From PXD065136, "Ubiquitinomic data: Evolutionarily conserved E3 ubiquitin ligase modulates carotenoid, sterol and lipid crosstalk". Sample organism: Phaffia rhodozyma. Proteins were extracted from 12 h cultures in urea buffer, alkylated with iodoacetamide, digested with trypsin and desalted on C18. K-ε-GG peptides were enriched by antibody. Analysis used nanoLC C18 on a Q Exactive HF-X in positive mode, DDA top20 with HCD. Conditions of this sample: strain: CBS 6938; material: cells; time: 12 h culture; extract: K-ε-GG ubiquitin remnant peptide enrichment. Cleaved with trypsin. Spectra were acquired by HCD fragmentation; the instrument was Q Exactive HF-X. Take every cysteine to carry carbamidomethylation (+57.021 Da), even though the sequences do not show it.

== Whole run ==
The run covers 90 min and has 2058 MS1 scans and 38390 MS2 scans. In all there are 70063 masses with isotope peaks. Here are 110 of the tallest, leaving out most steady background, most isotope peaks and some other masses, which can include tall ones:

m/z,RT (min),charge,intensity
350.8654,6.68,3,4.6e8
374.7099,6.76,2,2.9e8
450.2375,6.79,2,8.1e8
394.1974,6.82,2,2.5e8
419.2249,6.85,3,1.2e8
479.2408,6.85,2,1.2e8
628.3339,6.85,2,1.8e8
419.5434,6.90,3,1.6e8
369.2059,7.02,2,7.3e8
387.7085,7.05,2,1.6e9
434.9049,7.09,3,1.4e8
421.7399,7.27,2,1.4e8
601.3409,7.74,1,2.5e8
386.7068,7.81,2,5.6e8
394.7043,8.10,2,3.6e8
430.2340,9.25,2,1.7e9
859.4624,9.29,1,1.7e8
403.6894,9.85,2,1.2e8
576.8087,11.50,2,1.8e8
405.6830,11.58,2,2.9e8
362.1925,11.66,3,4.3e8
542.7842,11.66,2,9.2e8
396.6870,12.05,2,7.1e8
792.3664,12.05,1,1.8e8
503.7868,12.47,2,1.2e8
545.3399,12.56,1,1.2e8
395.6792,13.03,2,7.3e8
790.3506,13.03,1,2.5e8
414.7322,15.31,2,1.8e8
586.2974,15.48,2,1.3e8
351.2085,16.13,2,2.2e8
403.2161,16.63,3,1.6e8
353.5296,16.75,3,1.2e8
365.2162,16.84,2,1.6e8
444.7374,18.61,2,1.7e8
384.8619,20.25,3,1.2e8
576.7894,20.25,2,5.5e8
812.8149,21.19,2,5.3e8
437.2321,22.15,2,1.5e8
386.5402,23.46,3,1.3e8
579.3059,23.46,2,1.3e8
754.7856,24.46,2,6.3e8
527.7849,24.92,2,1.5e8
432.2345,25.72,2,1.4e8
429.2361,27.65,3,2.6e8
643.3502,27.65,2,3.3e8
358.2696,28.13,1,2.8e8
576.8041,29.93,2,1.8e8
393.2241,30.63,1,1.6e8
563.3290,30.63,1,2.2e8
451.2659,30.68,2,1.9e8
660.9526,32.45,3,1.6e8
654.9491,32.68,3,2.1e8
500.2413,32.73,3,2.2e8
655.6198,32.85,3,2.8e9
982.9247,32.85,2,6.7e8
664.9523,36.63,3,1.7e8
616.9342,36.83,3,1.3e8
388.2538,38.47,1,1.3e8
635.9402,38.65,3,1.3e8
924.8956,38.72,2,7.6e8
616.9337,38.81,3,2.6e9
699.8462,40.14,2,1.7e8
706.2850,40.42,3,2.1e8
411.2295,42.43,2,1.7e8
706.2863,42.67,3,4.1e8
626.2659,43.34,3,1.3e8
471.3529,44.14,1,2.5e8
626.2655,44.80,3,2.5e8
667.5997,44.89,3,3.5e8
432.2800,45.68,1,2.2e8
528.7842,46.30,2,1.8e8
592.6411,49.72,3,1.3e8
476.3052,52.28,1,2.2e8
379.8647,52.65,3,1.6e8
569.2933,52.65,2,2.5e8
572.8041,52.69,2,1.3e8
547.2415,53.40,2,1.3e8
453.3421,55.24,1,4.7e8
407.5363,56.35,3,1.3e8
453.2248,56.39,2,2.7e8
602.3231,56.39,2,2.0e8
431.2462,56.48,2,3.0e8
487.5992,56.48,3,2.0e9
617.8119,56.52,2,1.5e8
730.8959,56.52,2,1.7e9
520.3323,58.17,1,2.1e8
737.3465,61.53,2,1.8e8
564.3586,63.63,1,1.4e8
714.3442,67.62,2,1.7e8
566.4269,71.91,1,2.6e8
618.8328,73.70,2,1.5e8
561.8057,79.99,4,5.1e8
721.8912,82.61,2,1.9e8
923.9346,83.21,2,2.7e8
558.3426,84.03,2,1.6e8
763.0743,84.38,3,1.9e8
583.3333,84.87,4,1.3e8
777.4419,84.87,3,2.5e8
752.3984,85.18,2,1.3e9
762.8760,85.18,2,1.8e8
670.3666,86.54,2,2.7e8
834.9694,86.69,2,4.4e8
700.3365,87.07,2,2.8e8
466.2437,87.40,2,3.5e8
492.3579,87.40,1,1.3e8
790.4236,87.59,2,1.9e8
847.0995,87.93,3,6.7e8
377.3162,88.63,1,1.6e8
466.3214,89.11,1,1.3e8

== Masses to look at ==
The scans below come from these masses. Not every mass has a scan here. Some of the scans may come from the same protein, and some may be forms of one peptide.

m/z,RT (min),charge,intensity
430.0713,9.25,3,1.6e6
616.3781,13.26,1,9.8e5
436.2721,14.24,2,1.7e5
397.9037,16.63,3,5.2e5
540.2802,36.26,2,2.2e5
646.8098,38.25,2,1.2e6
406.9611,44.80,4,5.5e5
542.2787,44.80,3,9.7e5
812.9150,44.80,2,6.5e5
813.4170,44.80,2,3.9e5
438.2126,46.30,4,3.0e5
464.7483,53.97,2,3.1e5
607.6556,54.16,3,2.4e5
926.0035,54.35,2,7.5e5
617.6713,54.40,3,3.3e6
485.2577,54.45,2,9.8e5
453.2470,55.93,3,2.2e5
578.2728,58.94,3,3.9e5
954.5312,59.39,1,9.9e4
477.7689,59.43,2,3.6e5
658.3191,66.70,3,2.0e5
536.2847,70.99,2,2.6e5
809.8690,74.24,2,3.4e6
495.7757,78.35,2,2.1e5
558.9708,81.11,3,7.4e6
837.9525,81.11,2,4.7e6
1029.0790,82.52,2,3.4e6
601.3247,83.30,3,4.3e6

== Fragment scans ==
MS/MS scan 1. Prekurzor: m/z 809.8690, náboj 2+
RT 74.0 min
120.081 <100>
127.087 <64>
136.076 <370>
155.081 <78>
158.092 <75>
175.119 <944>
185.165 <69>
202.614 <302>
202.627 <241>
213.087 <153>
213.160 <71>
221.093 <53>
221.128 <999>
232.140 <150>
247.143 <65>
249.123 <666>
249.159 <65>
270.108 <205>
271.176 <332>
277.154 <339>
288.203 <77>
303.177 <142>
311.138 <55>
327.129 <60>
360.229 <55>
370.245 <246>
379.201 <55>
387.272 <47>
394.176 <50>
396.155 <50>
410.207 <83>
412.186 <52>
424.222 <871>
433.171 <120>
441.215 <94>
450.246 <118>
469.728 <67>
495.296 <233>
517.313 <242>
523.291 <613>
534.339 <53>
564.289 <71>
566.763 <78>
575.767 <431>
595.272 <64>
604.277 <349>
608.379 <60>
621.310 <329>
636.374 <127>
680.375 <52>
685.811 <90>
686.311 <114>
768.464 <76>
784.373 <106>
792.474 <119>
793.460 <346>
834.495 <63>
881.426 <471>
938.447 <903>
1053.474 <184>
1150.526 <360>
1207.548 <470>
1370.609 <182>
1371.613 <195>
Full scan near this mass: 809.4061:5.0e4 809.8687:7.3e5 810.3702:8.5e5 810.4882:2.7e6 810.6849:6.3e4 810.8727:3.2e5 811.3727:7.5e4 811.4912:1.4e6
Suggested sequence: TFYGPDGPYGNFAGR
Probability: 99%
Other candidates: none in contention
Protein: Damage response protein 1 (DAP1, A0A8K1C1Q9, Phaffia rhodozyma)
What each peak is:
- y1+, 175.119
- y2+, 232.140
- y3+, 303.177
- y4+, 450.246
- y5+, 564.289
- y6+, 621.310
- y7+, 784.373
- y8+, 881.426
- y8++, 441.215
- y9+, 938.447
- y9++, 469.728
- y10+, 1053.474
- y11+, 1150.526
- y11++, 575.767
- y12+, 1207.548
- y12++, 604.277
- y13+, 1370.609
- y13++, 685.811
- b2+, 249.123
- b3+, 412.186
- y1-NH3+, 158.092
- y11-H2O++, 566.763
- y12-H2O++, 595.272
- b3-H2O+, 394.176
- a2+, 221.128
- GP-CO internal, 127.087
- GP internal, 155.081
- PD internal, 213.087
- YG internal, 221.093
- GPD internal, 270.108
- FY internal, 311.138
- GPDG internal, 327.129
- YGPD internal, 433.171
- imm F, 120.081
- imm Y, 136.076
- y13++ 13C, 686.311
- y13+ 13C, 1371.613

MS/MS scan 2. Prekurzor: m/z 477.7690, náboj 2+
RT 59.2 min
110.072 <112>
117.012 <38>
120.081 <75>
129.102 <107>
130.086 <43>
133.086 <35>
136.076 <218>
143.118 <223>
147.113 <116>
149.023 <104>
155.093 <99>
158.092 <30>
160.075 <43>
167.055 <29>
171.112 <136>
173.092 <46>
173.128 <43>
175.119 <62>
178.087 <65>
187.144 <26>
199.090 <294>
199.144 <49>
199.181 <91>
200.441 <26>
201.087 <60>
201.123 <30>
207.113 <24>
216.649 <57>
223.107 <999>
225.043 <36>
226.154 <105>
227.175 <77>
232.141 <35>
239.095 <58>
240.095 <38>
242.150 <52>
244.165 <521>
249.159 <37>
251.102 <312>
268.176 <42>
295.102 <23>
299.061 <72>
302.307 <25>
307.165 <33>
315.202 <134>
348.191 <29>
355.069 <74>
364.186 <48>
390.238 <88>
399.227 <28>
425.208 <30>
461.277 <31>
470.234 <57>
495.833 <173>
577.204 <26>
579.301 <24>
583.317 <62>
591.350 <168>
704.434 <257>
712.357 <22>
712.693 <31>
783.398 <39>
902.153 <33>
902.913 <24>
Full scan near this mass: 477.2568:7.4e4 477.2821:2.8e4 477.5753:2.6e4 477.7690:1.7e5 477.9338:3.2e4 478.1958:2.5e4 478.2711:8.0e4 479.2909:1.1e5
Suggested sequence: SYLIYAPK
Probability: 99%
Other candidates: none in contention
Protein: Acyl-CoA N-acyltransferase (A0A0F7SSA6, Phaffia rhodozyma)
What each peak is:
- y1+, 147.113
- y2+, 244.165
- y3+, 315.202
- y5+, 591.350
- y6+, 704.434
- b2+, 251.102
- b3+, 364.186
- y1-H2O+, 129.102
- y1-NH3+, 130.086
- y2-H2O+, 226.154
- a2+, 223.107
- LI-CO internal, 199.181
- LI internal, 227.175
- IYA internal, 348.191
- YLI internal, 390.238
- LIYA internal, 461.277
- imm Y, 136.076

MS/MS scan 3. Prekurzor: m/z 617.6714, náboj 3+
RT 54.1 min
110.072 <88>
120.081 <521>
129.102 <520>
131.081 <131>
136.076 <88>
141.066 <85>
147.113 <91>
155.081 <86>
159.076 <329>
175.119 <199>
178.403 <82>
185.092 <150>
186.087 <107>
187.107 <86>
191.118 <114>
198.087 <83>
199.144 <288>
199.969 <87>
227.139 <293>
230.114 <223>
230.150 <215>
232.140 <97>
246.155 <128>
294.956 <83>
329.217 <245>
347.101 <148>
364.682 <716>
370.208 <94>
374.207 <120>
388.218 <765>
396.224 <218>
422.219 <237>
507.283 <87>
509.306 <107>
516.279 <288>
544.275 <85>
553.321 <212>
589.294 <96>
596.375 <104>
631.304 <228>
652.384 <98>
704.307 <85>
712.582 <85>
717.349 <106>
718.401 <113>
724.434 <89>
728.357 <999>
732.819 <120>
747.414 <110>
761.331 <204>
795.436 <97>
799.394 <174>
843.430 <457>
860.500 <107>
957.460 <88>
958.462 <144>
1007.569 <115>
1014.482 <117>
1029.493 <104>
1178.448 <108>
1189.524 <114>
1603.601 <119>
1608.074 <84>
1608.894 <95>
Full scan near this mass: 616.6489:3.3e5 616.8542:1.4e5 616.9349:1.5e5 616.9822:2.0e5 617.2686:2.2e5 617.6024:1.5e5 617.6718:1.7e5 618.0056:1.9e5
Suggested sequence: TKVPGIQLGSAAPDGAPSGK
Probability: 99%
Other candidates: none in contention
Protein: Uncharacterized protein family, glycosyl hydrolase catalytic domain (A0A0F7SV63, Phaffia rhodozyma)
What each peak is:
- y1+, 147.113
- y4+, 388.218
- y6+, 516.279
- y7+, 631.304
- y8+, 728.357
- y8++, 364.682
- y9+, 799.394
- y11+, 957.460
- y12+, 1014.482
- b2+, 230.150
- b3+, 329.217
- b6+, 596.375
- b7+, 724.434
- y1-H2O+, 129.102
- y2-NH3+, 187.107
- y4-H2O+, 370.208
- b12-H2O++, 553.321
- SAA internal, 230.114
- PGIQ internal, 396.224
- PGIQL internal, 509.306

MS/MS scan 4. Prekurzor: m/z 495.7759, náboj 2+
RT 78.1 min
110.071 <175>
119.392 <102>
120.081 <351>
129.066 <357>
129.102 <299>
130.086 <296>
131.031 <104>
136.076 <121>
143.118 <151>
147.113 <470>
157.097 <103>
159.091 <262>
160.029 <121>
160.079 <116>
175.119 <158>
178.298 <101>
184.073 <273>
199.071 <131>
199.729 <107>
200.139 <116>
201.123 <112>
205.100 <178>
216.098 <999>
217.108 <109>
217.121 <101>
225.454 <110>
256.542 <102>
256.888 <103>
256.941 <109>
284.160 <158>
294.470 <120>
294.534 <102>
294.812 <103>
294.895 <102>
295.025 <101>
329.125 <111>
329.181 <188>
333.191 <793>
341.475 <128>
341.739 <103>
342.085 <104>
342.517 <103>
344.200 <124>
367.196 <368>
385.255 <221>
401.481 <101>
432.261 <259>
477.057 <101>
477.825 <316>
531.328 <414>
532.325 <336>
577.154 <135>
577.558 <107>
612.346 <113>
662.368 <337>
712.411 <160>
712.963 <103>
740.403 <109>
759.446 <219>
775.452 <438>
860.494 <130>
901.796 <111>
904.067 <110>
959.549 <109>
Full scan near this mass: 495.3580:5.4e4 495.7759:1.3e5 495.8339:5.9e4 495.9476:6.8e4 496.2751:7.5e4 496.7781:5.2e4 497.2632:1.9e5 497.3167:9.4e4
Suggested sequence: TNLMVVWK
Probability: 99%
Other candidates: none in contention
Protein: DNA 3'-5' helicase (A0A0F7SK50, Phaffia rhodozyma)
What each peak is:
- y1+, 147.113
- y2+, 333.191
- y3+, 432.261
- y4+, 531.328
- y5+, 662.368
- y6+, 775.452
- b2+, 216.098
- b3+, 329.181
- y1-H2O+, 129.102
- y1-NH3+, 130.086
- b2-NH3+, 199.071
- LMV internal, 344.200
- imm W, 159.091

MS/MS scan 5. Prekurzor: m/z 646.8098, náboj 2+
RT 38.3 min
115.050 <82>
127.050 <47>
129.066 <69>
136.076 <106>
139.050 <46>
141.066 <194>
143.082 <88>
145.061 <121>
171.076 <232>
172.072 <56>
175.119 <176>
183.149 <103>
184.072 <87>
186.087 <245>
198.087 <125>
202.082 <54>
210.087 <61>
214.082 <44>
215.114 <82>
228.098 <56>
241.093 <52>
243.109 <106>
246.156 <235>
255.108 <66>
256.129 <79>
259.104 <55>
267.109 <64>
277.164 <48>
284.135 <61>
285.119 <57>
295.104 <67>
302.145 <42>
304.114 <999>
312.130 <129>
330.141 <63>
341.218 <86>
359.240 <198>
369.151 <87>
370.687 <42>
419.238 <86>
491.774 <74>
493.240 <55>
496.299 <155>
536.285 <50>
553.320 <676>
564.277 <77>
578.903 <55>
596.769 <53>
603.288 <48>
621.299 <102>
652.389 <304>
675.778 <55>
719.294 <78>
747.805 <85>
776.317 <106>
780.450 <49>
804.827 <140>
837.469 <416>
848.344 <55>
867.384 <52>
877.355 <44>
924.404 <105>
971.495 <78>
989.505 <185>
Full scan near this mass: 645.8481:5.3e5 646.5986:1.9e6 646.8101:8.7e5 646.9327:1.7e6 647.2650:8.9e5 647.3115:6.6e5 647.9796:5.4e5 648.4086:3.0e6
Suggested sequence: unassigned

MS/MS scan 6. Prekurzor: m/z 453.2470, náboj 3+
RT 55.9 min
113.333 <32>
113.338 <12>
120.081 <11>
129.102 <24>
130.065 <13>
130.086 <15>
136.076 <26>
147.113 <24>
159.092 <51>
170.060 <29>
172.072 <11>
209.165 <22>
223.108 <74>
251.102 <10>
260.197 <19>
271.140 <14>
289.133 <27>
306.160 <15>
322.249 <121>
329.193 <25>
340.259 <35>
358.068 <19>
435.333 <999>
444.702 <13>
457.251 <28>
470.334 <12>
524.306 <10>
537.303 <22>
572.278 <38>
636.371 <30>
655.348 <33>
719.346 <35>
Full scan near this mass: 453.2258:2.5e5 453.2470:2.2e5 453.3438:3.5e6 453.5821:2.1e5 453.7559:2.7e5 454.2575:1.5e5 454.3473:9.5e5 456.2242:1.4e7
Suggested sequence: TGKDHWYPLLK
Probability: 90%
Other candidates: none in contention
Protein: Carbon-nitrogen hydrolase (A0A0F7SXT5, Phaffia rhodozyma)
What each peak is:
- y1+, 147.113
- y2+, 260.197
- y4+, 470.334
- b7++, 444.702
- y1-H2O+, 129.102
- y1-NH3+, 130.086
- imm Y, 136.076
- imm W, 159.092

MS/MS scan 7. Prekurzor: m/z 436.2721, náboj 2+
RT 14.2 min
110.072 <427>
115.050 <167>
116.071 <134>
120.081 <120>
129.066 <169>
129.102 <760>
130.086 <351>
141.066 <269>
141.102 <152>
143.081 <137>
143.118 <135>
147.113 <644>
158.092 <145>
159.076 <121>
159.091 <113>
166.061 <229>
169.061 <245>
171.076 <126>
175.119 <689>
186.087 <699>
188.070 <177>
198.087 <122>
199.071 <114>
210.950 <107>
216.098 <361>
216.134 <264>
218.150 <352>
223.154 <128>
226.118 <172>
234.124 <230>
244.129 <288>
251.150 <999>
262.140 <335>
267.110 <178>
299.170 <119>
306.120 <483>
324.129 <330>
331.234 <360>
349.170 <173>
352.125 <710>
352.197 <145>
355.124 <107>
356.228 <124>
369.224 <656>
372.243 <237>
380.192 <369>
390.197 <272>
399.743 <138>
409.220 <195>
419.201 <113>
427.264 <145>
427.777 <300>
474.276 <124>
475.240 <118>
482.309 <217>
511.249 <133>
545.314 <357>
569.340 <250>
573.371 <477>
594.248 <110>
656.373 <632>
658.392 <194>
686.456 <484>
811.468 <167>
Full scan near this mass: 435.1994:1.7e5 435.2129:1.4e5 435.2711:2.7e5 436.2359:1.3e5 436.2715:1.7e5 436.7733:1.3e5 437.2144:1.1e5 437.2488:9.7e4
Suggested sequence: ANLK[+114.0429]LAK
Probability: 99%
Other candidates: none in contention
Protein: COP9 signalosome complex subunit 2 (A0A0F7SEI1, Phaffia rhodozyma)
What each peak is:
- y1+, 147.113
- y2+, 218.150
- y3+, 331.234
- y4+, 573.371
- y5+, 686.456
- b2+, 186.087
- b3+, 299.170
- y1-H2O+, 129.102
- y1-NH3+, 130.086
- b2-NH3+, 169.061
- a2+, 158.092
- precursor-H2O++, 427.264
Probable co-eluting peptide: TNSSLPPR, 2+, precursor 436.24. Ions: y1+ 175.119, b2+ 216.098, y3+ 369.224, y4+ 482.309, y5+ 569.340, y6+ 656.373

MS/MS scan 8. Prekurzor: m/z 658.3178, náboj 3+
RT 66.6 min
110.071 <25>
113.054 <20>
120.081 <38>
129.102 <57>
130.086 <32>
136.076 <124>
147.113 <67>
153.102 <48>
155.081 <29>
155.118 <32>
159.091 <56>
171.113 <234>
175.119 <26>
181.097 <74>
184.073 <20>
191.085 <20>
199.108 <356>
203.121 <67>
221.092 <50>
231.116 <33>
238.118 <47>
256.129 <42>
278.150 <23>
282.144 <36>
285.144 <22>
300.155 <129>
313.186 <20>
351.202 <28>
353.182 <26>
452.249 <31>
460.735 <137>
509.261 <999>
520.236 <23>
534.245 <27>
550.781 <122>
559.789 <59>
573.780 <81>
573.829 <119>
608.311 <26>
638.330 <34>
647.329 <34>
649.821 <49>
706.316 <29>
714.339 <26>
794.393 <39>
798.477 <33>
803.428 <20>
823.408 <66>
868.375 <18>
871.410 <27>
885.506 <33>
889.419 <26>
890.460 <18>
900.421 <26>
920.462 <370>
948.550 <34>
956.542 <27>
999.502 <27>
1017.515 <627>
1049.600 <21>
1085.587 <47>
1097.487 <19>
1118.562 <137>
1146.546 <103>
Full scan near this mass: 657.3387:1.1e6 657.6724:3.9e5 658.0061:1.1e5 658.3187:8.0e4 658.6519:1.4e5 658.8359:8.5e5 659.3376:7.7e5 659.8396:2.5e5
Suggested sequence: YGVGSTYVPTK[+114.0429]WSEER
Probability: 90%
Other candidates: none in contention
Protein: Uncharacterized protein (A0A0F7STD4, Phaffia rhodozyma)
What each peak is:
- y1+, 175.119
- y4+, 520.236
- y5+, 706.316
- y8+, 1146.546
- y8++, 573.780
- b2+, 221.092
- imm Y, 136.076
- imm W, 159.091
Probable co-eluting peptide: TPTPPGQWTGFK, 2+, precursor 658.84. Ions: y1+ 147.113, b2+ 199.108, b3+ 300.155, y3+ 351.202, y4+ 452.249, y5+ 638.330, y7+ 823.408, y8+ 920.462, y9+ 1017.515, y10+ 1118.562

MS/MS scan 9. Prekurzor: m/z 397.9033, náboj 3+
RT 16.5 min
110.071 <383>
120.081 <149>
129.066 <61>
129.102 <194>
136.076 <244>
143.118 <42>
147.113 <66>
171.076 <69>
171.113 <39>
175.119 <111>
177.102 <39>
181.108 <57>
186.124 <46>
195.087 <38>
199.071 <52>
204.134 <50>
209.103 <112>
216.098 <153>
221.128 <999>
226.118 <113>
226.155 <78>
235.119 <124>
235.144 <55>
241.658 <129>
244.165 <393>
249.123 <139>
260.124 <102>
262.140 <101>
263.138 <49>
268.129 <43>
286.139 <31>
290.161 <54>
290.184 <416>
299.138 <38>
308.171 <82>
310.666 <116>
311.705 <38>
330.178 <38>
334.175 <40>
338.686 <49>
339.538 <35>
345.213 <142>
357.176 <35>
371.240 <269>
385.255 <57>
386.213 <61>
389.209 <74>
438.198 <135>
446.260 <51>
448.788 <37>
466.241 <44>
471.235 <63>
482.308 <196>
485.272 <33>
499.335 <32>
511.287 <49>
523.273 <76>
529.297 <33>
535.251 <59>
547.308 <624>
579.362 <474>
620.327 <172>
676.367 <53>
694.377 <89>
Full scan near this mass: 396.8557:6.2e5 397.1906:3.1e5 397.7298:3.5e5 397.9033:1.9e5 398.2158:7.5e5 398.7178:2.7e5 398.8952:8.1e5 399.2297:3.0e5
Suggested sequence: TGHGLLNKPVR
Probability: 99%
Other candidates: none in contention
Protein: Mitochondrial protein Pet127 (A0A0F7SNC6, Phaffia rhodozyma)
What each peak is:
- y1+, 175.119
- y3+, 371.240
- y3++, 186.124
- y4+, 499.335
- y8++, 448.788
- b5+, 466.241
- y4-NH3+, 482.308
- y4-NH3++, 241.658
- imm H, 110.071
Probable co-eluting peptide: TFTTTPK, 2+, precursor 398.22. Ions: y1+ 147.113, y2+ 244.165, b2+ 249.123, y3+ 345.213, y4+ 446.260, y5+ 547.308, y6+ 694.377

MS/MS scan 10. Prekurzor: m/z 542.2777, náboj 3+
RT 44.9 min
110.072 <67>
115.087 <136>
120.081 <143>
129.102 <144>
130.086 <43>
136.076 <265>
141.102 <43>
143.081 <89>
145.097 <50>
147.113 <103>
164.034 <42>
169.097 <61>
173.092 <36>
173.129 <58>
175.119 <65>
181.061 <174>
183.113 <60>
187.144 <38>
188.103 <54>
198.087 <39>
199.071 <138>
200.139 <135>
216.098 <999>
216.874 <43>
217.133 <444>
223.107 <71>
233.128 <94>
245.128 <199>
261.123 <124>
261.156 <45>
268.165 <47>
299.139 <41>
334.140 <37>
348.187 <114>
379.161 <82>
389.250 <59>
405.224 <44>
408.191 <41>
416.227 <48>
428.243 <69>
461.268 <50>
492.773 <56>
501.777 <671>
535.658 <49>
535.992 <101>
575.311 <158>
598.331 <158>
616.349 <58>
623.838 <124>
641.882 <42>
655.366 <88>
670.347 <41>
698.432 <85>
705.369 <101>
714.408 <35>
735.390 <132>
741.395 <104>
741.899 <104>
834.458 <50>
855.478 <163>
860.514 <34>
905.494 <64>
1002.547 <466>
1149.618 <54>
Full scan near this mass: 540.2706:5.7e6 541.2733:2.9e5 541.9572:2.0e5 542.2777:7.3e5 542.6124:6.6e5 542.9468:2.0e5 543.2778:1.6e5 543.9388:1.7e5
Suggested sequence: SQYPFPAVHHISNK
Probability: 99%
Other candidates: none in contention
Protein: Large ribosomal subunit protein uL30m (A0A0F7SJX9, Phaffia rhodozyma)
What each peak is:
- y1+, 147.113
- y2+, 261.156
- y3+, 348.187
- y4+, 461.268
- y5+, 598.331
- y6+, 735.390
- y7+, 834.458
- y8+, 905.494
- y9+, 1002.547
- y9++, 501.777
- y10+, 1149.618
- y10++, 575.311
- y11++, 623.838
- y11+++, 416.227
- y12++, 705.369
- b2+, 216.098
- b3+, 379.161
- y1-H2O+, 129.102
- y1-NH3+, 130.086
- y9-H2O++, 492.773
- b2-H2O+, 198.087
- b2-NH3+, 199.071
- a2+, 188.103
- PA-CO internal, 141.102
- PA internal, 169.097
- PF-CO internal, 217.133
- YP-CO internal, 233.128
- PF internal, 245.128
- YP internal, 261.123
- PAV internal, 268.165
- PAVH internal, 405.224
- YPF internal, 408.191
- PAVHHI internal, 655.366
- imm H, 110.072
- imm F, 120.081
- imm Y, 136.076

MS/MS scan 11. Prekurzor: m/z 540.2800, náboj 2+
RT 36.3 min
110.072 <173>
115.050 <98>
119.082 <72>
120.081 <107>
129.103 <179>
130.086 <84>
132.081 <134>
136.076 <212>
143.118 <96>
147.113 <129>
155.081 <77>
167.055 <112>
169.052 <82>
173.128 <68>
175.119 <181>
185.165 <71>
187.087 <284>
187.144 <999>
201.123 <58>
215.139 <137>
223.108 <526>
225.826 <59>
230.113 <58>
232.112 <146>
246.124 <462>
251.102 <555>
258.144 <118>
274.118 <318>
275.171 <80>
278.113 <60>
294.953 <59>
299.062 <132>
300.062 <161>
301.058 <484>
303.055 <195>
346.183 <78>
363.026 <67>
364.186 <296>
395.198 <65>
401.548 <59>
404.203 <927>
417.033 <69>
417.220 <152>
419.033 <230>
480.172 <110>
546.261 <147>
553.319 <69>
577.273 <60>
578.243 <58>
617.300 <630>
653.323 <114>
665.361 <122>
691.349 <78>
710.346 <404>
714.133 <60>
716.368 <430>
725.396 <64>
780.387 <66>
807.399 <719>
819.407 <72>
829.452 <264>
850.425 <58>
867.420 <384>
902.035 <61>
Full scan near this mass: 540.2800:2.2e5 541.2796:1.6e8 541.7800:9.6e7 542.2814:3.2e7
Suggested sequence: SYLVAEAGNR
Probability: 99%
Other candidates: none in contention
Protein: Histone-fold-containing protein (A0A0F7SKS0, Phaffia rhodozyma)
What each peak is:
- y1+, 175.119
- y3+, 346.183
- y4+, 417.220
- y5+, 546.261
- y6+, 617.300
- y7+, 716.368
- y8+, 829.452
- b2+, 251.102
- b3+, 364.186
- a2+, 223.108
- imm Y, 136.076

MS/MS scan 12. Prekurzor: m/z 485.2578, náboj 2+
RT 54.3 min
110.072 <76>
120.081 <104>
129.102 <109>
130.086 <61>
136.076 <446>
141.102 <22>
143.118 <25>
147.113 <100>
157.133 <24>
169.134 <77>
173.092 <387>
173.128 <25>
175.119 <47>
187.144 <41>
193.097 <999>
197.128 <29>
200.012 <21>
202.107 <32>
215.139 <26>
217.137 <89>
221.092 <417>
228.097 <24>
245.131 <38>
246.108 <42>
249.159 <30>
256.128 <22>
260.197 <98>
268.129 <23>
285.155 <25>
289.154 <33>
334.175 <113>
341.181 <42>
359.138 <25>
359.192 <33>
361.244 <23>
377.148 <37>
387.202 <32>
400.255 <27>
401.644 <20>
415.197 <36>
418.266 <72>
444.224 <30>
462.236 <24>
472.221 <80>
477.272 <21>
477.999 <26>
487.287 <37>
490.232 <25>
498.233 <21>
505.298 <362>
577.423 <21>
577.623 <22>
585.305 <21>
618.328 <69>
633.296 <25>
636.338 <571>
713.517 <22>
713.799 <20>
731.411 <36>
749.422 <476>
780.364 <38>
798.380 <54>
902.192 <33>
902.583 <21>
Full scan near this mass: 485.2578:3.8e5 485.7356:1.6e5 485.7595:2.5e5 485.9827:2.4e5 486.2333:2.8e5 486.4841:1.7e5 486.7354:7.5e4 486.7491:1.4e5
Suggested sequence: GYLMSGTLK
Probability: 99%
Other candidates: none in contention
Protein: Carbon-nitrogen hydrolase (A0A0F7SXT5, Phaffia rhodozyma)
What each peak is:
- y1+, 147.113
- y2+, 260.197
- y3+, 361.244
- y4+, 418.266
- y5+, 505.298
- y6+, 636.338
- y7+, 749.422
- b2+, 221.092
- b3+, 334.175
- y1-H2O+, 129.102
- y1-NH3+, 130.086
- y4-H2O+, 400.255
- y5-H2O+, 487.287
- y6-H2O+, 618.328
- y7-H2O+, 731.411
- a2+, 193.097
- TL-CO internal, 187.144
- TL-H2O internal, 197.128
- TL internal, 215.139
- LM-CO internal, 217.137
- SGT-H2O internal, 228.097
- LM internal, 245.131
- SGT internal, 246.108
- SGTL internal, 359.192
- MSGT internal, 377.148
- imm Y, 136.076

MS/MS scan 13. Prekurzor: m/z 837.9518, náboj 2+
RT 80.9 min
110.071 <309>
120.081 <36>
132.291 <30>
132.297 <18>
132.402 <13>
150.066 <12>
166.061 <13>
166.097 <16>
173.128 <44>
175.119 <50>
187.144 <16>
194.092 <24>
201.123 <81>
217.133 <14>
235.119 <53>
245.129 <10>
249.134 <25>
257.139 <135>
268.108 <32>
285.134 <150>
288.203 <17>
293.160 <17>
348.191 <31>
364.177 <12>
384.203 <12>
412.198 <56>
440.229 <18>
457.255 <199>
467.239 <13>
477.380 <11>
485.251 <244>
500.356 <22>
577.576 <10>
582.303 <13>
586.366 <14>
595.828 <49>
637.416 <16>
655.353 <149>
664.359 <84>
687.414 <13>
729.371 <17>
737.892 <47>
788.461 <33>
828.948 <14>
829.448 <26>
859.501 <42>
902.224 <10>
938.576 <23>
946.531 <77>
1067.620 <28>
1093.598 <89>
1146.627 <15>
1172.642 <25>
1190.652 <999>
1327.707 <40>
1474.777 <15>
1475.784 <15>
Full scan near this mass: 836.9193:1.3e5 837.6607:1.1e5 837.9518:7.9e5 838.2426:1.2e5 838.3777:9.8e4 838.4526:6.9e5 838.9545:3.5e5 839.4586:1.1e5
Suggested sequence: TVFHPFSATTAGGILR
Probability: 99%
Other candidates: none in contention
Protein: Large ribosomal subunit protein uL30m (A0A0F7SJX9, Phaffia rhodozyma)
What each peak is:
- y1+, 175.119
- y2+, 288.203
- y6+, 586.366
- y7+, 687.414
- y8+, 788.461
- y9+, 859.501
- y10+, 946.531
- y11+, 1093.598
- y12+, 1190.652
- y12++, 595.828
- y13+, 1327.707
- y13++, 664.359
- y14+, 1474.777
- y14++, 737.892
- b2+, 201.123
- b3+, 348.191
- b4+, 485.251
- b5+, 582.303
- b6+, 729.371
- y12-H2O+, 1172.642
- y13-H2O++, 655.353
- b4-H2O+, 467.239
- a2+, 173.128
- a4+, 457.255
- precursor-H2O++, 828.948
- PF-CO internal, 217.133
- HP internal, 235.119
- PF internal, 245.129
- FH-CO internal, 257.139
- FH internal, 285.134
- VFH internal, 384.203
- imm H, 110.071
- imm F, 120.081
- precursor-H2O++ 13C, 829.448
- y14+ 13C, 1475.784

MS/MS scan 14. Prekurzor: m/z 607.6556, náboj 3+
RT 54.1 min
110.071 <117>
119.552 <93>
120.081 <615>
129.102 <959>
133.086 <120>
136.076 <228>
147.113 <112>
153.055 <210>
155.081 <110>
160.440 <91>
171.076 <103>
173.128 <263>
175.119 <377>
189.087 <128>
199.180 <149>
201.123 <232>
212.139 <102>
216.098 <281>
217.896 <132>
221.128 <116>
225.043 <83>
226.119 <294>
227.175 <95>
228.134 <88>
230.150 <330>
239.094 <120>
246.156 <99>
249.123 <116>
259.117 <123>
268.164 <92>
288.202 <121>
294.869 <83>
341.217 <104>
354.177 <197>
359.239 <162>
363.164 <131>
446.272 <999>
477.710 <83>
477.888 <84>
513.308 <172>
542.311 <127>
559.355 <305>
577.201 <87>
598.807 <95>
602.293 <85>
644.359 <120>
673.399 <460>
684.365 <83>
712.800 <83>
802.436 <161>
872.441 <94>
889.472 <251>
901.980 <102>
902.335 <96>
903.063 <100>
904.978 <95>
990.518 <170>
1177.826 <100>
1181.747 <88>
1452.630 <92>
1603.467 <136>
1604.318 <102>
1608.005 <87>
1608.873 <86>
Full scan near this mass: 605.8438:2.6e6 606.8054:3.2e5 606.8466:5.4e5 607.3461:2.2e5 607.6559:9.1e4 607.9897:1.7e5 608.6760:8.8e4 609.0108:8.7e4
Suggested sequence: TKPQQTFTSENISLAR
Probability: 98%
Other candidates: none in contention
Protein: Mitochondrial protein Pet127 (A0A0F7SNC6, Phaffia rhodozyma)
What each peak is:
- y1+, 175.119
- y2+, 246.156
- y3+, 359.239
- y4+, 446.272
- y5+, 559.355
- y6+, 673.399
- y7+, 802.436
- y8+, 889.472
- y9+, 990.518
- b2+, 230.150
- b4++, 228.134
- b6+, 684.365
- y8-NH3+, 872.441
- b2-H2O+, 212.139
- PQQ internal, 354.177
- PQQTF internal, 602.293
- imm F, 120.081

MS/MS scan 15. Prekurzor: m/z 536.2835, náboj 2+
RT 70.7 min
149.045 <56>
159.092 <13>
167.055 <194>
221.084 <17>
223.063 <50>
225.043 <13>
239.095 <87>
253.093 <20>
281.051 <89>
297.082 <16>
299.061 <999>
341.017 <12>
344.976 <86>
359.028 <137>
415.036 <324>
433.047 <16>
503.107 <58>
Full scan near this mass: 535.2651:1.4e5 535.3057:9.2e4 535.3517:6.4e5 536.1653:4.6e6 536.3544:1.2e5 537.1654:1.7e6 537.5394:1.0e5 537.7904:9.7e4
Suggested sequence: DHWYPLLK
Probability: 60%
Other candidates: something else, probability 40%
Protein: Carbon-nitrogen hydrolase (A0A0F7SXT5, Phaffia rhodozyma), if the peptide is right
What each peak is:
- b2+, 253.093
- imm W, 159.092

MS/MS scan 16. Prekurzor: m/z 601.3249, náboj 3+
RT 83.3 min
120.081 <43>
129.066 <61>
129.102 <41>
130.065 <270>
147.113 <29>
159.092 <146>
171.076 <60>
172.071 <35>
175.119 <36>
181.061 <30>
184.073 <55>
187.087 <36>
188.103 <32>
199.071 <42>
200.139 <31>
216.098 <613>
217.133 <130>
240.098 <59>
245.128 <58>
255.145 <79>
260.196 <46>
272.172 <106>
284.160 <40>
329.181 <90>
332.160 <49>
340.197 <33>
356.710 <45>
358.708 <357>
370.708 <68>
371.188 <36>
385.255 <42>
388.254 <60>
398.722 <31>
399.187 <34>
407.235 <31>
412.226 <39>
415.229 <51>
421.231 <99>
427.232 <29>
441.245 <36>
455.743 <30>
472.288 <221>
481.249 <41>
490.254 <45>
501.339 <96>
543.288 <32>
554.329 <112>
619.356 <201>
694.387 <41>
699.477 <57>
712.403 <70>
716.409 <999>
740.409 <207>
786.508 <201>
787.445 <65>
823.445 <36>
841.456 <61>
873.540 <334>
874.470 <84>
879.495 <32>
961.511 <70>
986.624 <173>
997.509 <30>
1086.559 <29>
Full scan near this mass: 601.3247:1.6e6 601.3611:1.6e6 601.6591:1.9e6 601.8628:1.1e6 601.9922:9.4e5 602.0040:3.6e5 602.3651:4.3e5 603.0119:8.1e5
Suggested sequence: PK[+114.0429]TLWTSSAPFSIPR
Probability: 99%
Other candidates: none in contention
Protein: SPRY domain-containing proteins (A0A0F7SHI3, Phaffia rhodozyma)
What each peak is:
- y1+, 175.119
- y2+, 272.172
- y3+, 385.255
- y4+, 472.288
- y5+, 619.356
- y6+, 716.409
- y6++, 358.708
- y7+, 787.445
- y8+, 874.470
- y9+, 961.511
- b2+, 340.197
- b3+, 441.245
- b4+, 554.329
- b5+, 740.409
- b5++, 370.708
- b6+, 841.456
- b6++, 421.231
- b9+, 1086.559
- y2-NH3+, 255.145
- b6-H2O+, 823.445
- b6-H2O++, 412.226
- b7-H2O++, 455.743
- b8-H2O+, 997.509
- PF-CO internal, 217.133
- PF internal, 245.128
- PFS internal, 332.160
- imm F, 120.081
- imm W, 159.092

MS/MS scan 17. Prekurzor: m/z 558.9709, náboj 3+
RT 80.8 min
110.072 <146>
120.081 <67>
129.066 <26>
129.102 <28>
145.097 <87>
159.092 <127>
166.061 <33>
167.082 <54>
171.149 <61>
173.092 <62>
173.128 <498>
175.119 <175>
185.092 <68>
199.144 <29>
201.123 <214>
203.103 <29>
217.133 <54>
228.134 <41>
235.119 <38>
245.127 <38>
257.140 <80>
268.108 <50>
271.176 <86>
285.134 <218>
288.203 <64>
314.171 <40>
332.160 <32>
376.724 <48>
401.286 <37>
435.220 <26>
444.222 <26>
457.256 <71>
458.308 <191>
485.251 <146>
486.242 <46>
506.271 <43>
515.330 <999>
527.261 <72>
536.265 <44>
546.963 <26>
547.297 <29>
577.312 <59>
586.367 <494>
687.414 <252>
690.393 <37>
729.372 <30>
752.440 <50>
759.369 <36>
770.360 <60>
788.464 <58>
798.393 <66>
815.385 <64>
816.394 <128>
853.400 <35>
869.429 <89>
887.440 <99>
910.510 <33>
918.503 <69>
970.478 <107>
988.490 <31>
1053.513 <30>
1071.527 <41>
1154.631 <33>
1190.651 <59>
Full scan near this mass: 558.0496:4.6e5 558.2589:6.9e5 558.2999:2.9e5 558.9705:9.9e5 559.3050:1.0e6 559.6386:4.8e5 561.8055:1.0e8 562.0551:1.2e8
Same neutral mass as scan 13, in a different charge state and at about the same time. Shared peaks include that scan's b4+, b6+, y1+, y2+, y6+, y7+, y8+ and y12+.
Suggested sequence: TVFHPFSATTAGGILR
Probability: 99%
Other candidates: none in contention
Protein: Large ribosomal subunit protein uL30m (A0A0F7SJX9, Phaffia rhodozyma)
What each peak is:
- y1+, 175.119
- y2+, 288.203
- y3+, 401.286
- y4+, 458.308
- y5+, 515.330
- y6+, 586.367
- y7+, 687.414
- y8+, 788.464
- y12+, 1190.651
- b2+, 201.123
- b4+, 485.251
- b6+, 729.372
- b8+, 887.440
- b8++, 444.222
- b9+, 988.490
- y2-NH3+, 271.176
- b7-H2O+, 798.393
- b8-H2O+, 869.429
- b8-H2O++, 435.220
- b9-H2O+, 970.478
- b10-H2O+, 1071.527
- b10-H2O++, 536.265
- a2+, 173.128
- a4+, 457.256
- AG internal, 129.066
- AT-CO internal, 145.097
- AT internal, 173.092
- TT-H2O internal, 185.092
- TT internal, 203.103
- PF-CO internal, 217.133
- GGI internal, 228.134
- HP internal, 235.119
- PF internal, 245.127
- FH-CO internal, 257.140
- FH internal, 285.134
- PFS internal, 332.160
- imm H, 110.072
- imm F, 120.081

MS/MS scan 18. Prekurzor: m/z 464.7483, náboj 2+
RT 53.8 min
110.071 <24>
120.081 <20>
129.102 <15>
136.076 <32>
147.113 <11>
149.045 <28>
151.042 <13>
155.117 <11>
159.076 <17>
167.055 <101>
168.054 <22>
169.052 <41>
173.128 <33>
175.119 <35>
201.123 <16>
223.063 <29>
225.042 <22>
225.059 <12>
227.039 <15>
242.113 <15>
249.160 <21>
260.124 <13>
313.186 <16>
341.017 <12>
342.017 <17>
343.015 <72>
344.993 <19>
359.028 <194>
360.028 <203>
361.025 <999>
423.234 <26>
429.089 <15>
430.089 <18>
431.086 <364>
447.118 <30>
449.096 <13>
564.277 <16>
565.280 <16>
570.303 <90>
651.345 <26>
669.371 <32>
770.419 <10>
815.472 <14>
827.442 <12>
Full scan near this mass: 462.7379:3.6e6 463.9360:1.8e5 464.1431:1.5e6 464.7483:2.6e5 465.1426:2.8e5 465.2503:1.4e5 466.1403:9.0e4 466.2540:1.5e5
Suggested sequence: TGTVFFTR
Probability: 90%
Other candidates: none in contention
Protein: SPRY domain-containing proteins (A0A0F7SHI3, Phaffia rhodozyma)
What each peak is:
- y1+, 175.119
- y3+, 423.234
- y4+, 570.303
- y5+, 669.371
- y6+, 770.419
- y7+, 827.442
- b2+, 159.076
- b3+, 260.124
- b3-H2O+, 242.113
- imm F, 120.081

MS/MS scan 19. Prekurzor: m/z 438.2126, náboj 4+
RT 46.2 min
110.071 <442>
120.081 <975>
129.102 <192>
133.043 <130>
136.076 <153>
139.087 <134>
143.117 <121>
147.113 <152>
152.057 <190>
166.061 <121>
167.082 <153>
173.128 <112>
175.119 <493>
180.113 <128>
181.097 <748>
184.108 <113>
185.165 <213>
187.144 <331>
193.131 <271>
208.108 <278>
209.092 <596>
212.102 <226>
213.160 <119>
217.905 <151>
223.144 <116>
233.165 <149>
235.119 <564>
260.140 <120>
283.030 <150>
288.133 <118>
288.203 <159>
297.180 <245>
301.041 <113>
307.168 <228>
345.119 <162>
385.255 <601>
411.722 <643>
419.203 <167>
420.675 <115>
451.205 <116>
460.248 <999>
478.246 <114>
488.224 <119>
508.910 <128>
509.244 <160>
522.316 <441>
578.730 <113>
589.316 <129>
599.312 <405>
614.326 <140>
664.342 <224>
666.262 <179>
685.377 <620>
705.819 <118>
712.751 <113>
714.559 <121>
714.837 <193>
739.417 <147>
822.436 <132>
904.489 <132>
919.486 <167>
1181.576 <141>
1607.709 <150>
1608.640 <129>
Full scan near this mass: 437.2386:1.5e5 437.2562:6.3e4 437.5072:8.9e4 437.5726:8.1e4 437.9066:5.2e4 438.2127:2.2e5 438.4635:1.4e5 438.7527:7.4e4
Suggested sequence: QPPNCSFPHYHPLR
Probability: 99%
Other candidates: none in contention
Protein: Large ribosomal subunit protein uL30m (A0A0F7SJX9, Phaffia rhodozyma)
What each peak is:
- y1+, 175.119
- y2+, 288.203
- y3+, 385.255
- y3++, 193.131
- y4+, 522.316
- y5+, 685.377
- y6+, 822.436
- y6++, 411.722
- y7+, 919.486
- y7++, 460.248
- y7+++, 307.168
- y12+++, 508.910
- y11-NH3++, 705.819
- b2-H2O+, 208.108
- b2-NH3+, 209.092
- b4-H2O+, 419.203
- b6-H2O+, 666.262
- PN-CO internal, 184.108
- PN internal, 212.102
- PH internal, 235.119
- imm H, 110.071
- imm F, 120.081
- imm C(cam), 133.043
- imm Y, 136.076
- y12+++ 13C, 509.244

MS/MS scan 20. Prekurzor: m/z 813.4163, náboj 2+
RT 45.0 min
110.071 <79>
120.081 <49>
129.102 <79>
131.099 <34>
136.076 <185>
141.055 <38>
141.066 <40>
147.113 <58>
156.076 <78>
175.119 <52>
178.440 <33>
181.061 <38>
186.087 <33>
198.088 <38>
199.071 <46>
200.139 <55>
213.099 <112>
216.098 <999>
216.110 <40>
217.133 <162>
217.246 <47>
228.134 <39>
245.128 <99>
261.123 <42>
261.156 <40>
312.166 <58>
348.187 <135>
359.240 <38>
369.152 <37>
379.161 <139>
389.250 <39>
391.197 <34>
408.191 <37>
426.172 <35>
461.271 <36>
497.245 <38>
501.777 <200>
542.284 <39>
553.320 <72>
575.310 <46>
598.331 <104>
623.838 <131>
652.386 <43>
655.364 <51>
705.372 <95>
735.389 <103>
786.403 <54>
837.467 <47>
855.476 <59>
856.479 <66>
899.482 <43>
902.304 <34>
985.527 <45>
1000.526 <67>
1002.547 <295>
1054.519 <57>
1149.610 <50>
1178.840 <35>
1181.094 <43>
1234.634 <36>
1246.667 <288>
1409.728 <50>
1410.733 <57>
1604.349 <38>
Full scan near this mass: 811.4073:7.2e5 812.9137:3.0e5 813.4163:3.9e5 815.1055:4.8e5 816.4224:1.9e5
Suggested sequence: SQYPFPAVHHISNK at M+1
Probability: 99%
Other candidates: none in contention
Protein: Large ribosomal subunit protein uL30m (A0A0F7SJX9, Phaffia rhodozyma)
What each peak is:
- y1+, 147.113
- y2+, 261.156
- y3+, 348.187
- y4+, 461.271
- y5+, 598.331
- y6+, 735.389
- y9+, 1002.547
- y9++, 501.777
- y10+, 1149.610
- y10++, 575.310
- y11+, 1246.667
- y11++, 623.838
- y12+, 1409.728
- y12++, 705.372
- b2+, 216.098
- b3+, 379.161
- y1-H2O+, 129.102
- y9-NH3+, 985.527
- b2-H2O+, 198.088
- b2-NH3+, 199.071
- PF-CO internal, 217.133
- PF internal, 245.128
- YP internal, 261.123
- YPF internal, 408.191
- PAVHH internal, 542.284
- PAVHHI internal, 655.364
- imm H, 110.071
- imm F, 120.081
- imm Y, 136.076
- y12+ 13C, 1410.733

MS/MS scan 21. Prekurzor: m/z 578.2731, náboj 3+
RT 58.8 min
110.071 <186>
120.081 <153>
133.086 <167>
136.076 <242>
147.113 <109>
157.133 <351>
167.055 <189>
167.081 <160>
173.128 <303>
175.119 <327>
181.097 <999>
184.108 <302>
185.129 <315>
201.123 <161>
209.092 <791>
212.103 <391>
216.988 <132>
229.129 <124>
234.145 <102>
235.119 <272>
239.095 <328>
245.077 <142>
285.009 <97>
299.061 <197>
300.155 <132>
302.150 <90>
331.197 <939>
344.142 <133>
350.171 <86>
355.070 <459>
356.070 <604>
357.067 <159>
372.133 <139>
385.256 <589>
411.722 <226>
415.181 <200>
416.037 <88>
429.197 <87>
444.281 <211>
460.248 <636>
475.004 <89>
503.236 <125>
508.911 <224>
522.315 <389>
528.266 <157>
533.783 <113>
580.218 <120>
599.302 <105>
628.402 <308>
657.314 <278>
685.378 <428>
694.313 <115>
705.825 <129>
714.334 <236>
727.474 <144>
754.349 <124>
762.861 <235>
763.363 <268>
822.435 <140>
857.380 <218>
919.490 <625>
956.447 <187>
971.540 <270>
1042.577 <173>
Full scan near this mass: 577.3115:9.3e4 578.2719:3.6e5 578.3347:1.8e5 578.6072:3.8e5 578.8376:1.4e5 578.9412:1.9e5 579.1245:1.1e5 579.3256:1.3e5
Relative to scan 19, the neutral mass is about 17.02 Da lighter. The peaks in common include that scan's y3+, y4+, y5+, y6+, y6++, y7+, y7++ and y12+++.
Suggested sequence: [-17.0265]-QPPNCSFPHYHPLR
Probability: 99%
Other candidates: none in contention
Protein: Large ribosomal subunit protein uL30m (A0A0F7SJX9, Phaffia rhodozyma)
What each peak is:
- y1+, 175.119
- y3+, 385.256
- y4+, 522.315
- y5+, 685.378
- y6+, 822.435
- y6++, 411.722
- y7+, 919.490
- y7++, 460.248
- y8++, 533.783
- y10++, 657.314
- y11++, 714.334
- y12++, 762.861
- y12+++, 508.911
- b2+, 209.092
- b5+, 580.218
- y11-NH3++, 705.825
- y12-NH3++, 754.349
- a2+, 181.097
- PN-CO internal, 184.108
- PN internal, 212.103
- PH internal, 235.119
- PNC internal, 372.133
- imm H, 110.071
- imm F, 120.081
- imm Y, 136.076
- y12++ 13C, 763.363
Probable co-eluting peptide: IADEVAIIPSK, 2+, precursor 578.33. Ions: y1+ 147.113, b2+ 185.129, y2+ 234.145, b3+ 300.155, y3+ 331.197, b4+ 429.197, y4+ 444.281, b5+ 528.266, b6+ 599.302, y6+ 628.402, y7+ 727.474, y9+ 971.540, y10+ 1042.577

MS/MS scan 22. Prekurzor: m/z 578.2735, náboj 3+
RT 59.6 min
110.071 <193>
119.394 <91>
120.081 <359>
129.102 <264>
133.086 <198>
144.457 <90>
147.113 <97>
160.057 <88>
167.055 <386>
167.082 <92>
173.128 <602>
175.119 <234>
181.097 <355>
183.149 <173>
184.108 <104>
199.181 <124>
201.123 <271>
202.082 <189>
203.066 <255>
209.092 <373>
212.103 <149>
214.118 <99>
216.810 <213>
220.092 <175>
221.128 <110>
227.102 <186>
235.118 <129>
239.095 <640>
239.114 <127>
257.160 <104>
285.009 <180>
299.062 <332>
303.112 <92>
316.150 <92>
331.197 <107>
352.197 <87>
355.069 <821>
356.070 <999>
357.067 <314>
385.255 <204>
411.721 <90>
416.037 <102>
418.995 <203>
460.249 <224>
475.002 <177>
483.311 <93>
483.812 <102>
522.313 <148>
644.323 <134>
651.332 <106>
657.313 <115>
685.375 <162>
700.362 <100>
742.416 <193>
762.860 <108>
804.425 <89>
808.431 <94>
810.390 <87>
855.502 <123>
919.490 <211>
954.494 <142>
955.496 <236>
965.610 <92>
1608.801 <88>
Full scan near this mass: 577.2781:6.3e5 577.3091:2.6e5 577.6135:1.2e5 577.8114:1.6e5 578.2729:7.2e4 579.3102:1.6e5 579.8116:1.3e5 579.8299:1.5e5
Same precursor as scan 21. Shared peaks include that scan's y3+, y4+, y5+, y6++, y7+, y7++, y10++ and y12++.
Suggested sequence: [-17.0265]-QPPNCSFPHYHPLR
Probability: 99%
Other candidates: none in contention
Protein: Large ribosomal subunit protein uL30m (A0A0F7SJX9, Phaffia rhodozyma)
What each peak is:
- y1+, 175.119
- y3+, 385.255
- y4+, 522.313
- y5+, 685.375
- y6++, 411.721
- y7+, 919.490
- y7++, 460.249
- y10++, 657.313
- y12++, 762.860
- b2+, 209.092
- a2+, 181.097
- imm H, 110.071
- imm F, 120.081

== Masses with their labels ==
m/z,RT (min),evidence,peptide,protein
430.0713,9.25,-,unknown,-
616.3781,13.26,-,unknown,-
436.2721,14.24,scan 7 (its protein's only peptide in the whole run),ANLK[+114.0429]LAK,COP9 signalosome complex subunit 2 (A0A0F7SEI1) (rests on one peptide)
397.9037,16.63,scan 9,TGHGLLNKPVR,Mitochondrial protein Pet127 (A0A0F7SNC6)
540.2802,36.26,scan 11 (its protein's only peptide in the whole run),SYLVAEAGNR,Histone-fold-containing protein (A0A0F7SKS0) (rests on one peptide)
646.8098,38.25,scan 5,unknown,-
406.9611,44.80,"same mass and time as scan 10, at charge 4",SQYPFPAVHHISNK,Large ribosomal subunit protein uL30m (A0A0F7SJX9)
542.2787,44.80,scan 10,SQYPFPAVHHISNK,Large ribosomal subunit protein uL30m (A0A0F7SJX9)
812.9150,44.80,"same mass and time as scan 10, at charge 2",SQYPFPAVHHISNK,Large ribosomal subunit protein uL30m (A0A0F7SJX9)
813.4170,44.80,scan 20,SQYPFPAVHHISNK at M+1,Large ribosomal subunit protein uL30m (A0A0F7SJX9)
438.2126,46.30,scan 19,QPPNCSFPHYHPLR,Large ribosomal subunit protein uL30m (A0A0F7SJX9)
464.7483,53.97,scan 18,TGTVFFTR,SPRY domain-containing proteins (A0A0F7SHI3)
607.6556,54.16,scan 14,TKPQQTFTSENISLAR,Mitochondrial protein Pet127 (A0A0F7SNC6)
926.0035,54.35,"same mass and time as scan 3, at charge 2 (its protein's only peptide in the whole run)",TKVPGIQLGSAAPDGAPSGK,"Uncharacterized protein family, glycosyl hydrolase catalytic domain (A0A0F7SV63) (rests on one peptide)"
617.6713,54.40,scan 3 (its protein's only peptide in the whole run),TKVPGIQLGSAAPDGAPSGK,"Uncharacterized protein family, glycosyl hydrolase catalytic domain (A0A0F7SV63) (rests on one peptide)"
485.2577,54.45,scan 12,GYLMSGTLK,Carbon-nitrogen hydrolase (A0A0F7SXT5)
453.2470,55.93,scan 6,TGKDHWYPLLK,Carbon-nitrogen hydrolase (A0A0F7SXT5)
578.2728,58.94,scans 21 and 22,[-17.0265]-QPPNCSFPHYHPLR,Large ribosomal subunit protein uL30m (A0A0F7SJX9)
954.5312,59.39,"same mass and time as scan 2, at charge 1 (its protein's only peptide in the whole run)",SYLIYAPK,Acyl-CoA N-acyltransferase (A0A0F7SSA6) (rests on one peptide)
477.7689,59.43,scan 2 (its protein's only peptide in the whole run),SYLIYAPK,Acyl-CoA N-acyltransferase (A0A0F7SSA6) (rests on one peptide)
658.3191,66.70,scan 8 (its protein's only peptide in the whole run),YGVGSTYVPTK[+114.0429]WSEER,Uncharacterized protein (A0A0F7STD4) (rests on one peptide)
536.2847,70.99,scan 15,DHWYPLLK (uncertain),"Carbon-nitrogen hydrolase (A0A0F7SXT5), if the peptide is right"
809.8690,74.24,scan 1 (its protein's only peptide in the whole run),TFYGPDGPYGNFAGR,DAP1 (rests on one peptide)
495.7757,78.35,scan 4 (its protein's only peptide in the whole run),TNLMVVWK,DNA 3'-5' helicase (A0A0F7SK50) (rests on one peptide)
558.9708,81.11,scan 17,TVFHPFSATTAGGILR,Large ribosomal subunit protein uL30m (A0A0F7SJX9)
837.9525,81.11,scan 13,TVFHPFSATTAGGILR,Large ribosomal subunit protein uL30m (A0A0F7SJX9)
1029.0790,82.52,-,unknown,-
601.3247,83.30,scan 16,PK[+114.0429]TLWTSSAPFSIPR,SPRY domain-containing proteins (A0A0F7SHI3)

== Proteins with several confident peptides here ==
- Scans 6 and 12: 2 peptides of Carbon-nitrogen hydrolase (A0A0F7SXT5, Phaffia rhodozyma). These scans cover residues 53-61 and 216-226 of its 313 residues. Scan 15 may belong here too.
- Scans 9 and 14: 2 peptides of Mitochondrial protein Pet127 (A0A0F7SNC6, Phaffia rhodozyma). These scans cover residues 254-269 and 1013-1023 of its 1103 residues.
- Scans 10, 13, 17, 19, 20, 21 and 22: 3 peptides of Large ribosomal subunit protein uL30m (A0A0F7SJX9, Phaffia rhodozyma). These scans cover residues 82-109 and 154-169 of its 213 residues.
- Scans 16 and 18: 2 peptides of SPRY domain-containing proteins (A0A0F7SHI3, Phaffia rhodozyma). These scans cover residues 343-350 and 496-510 of its 850 residues.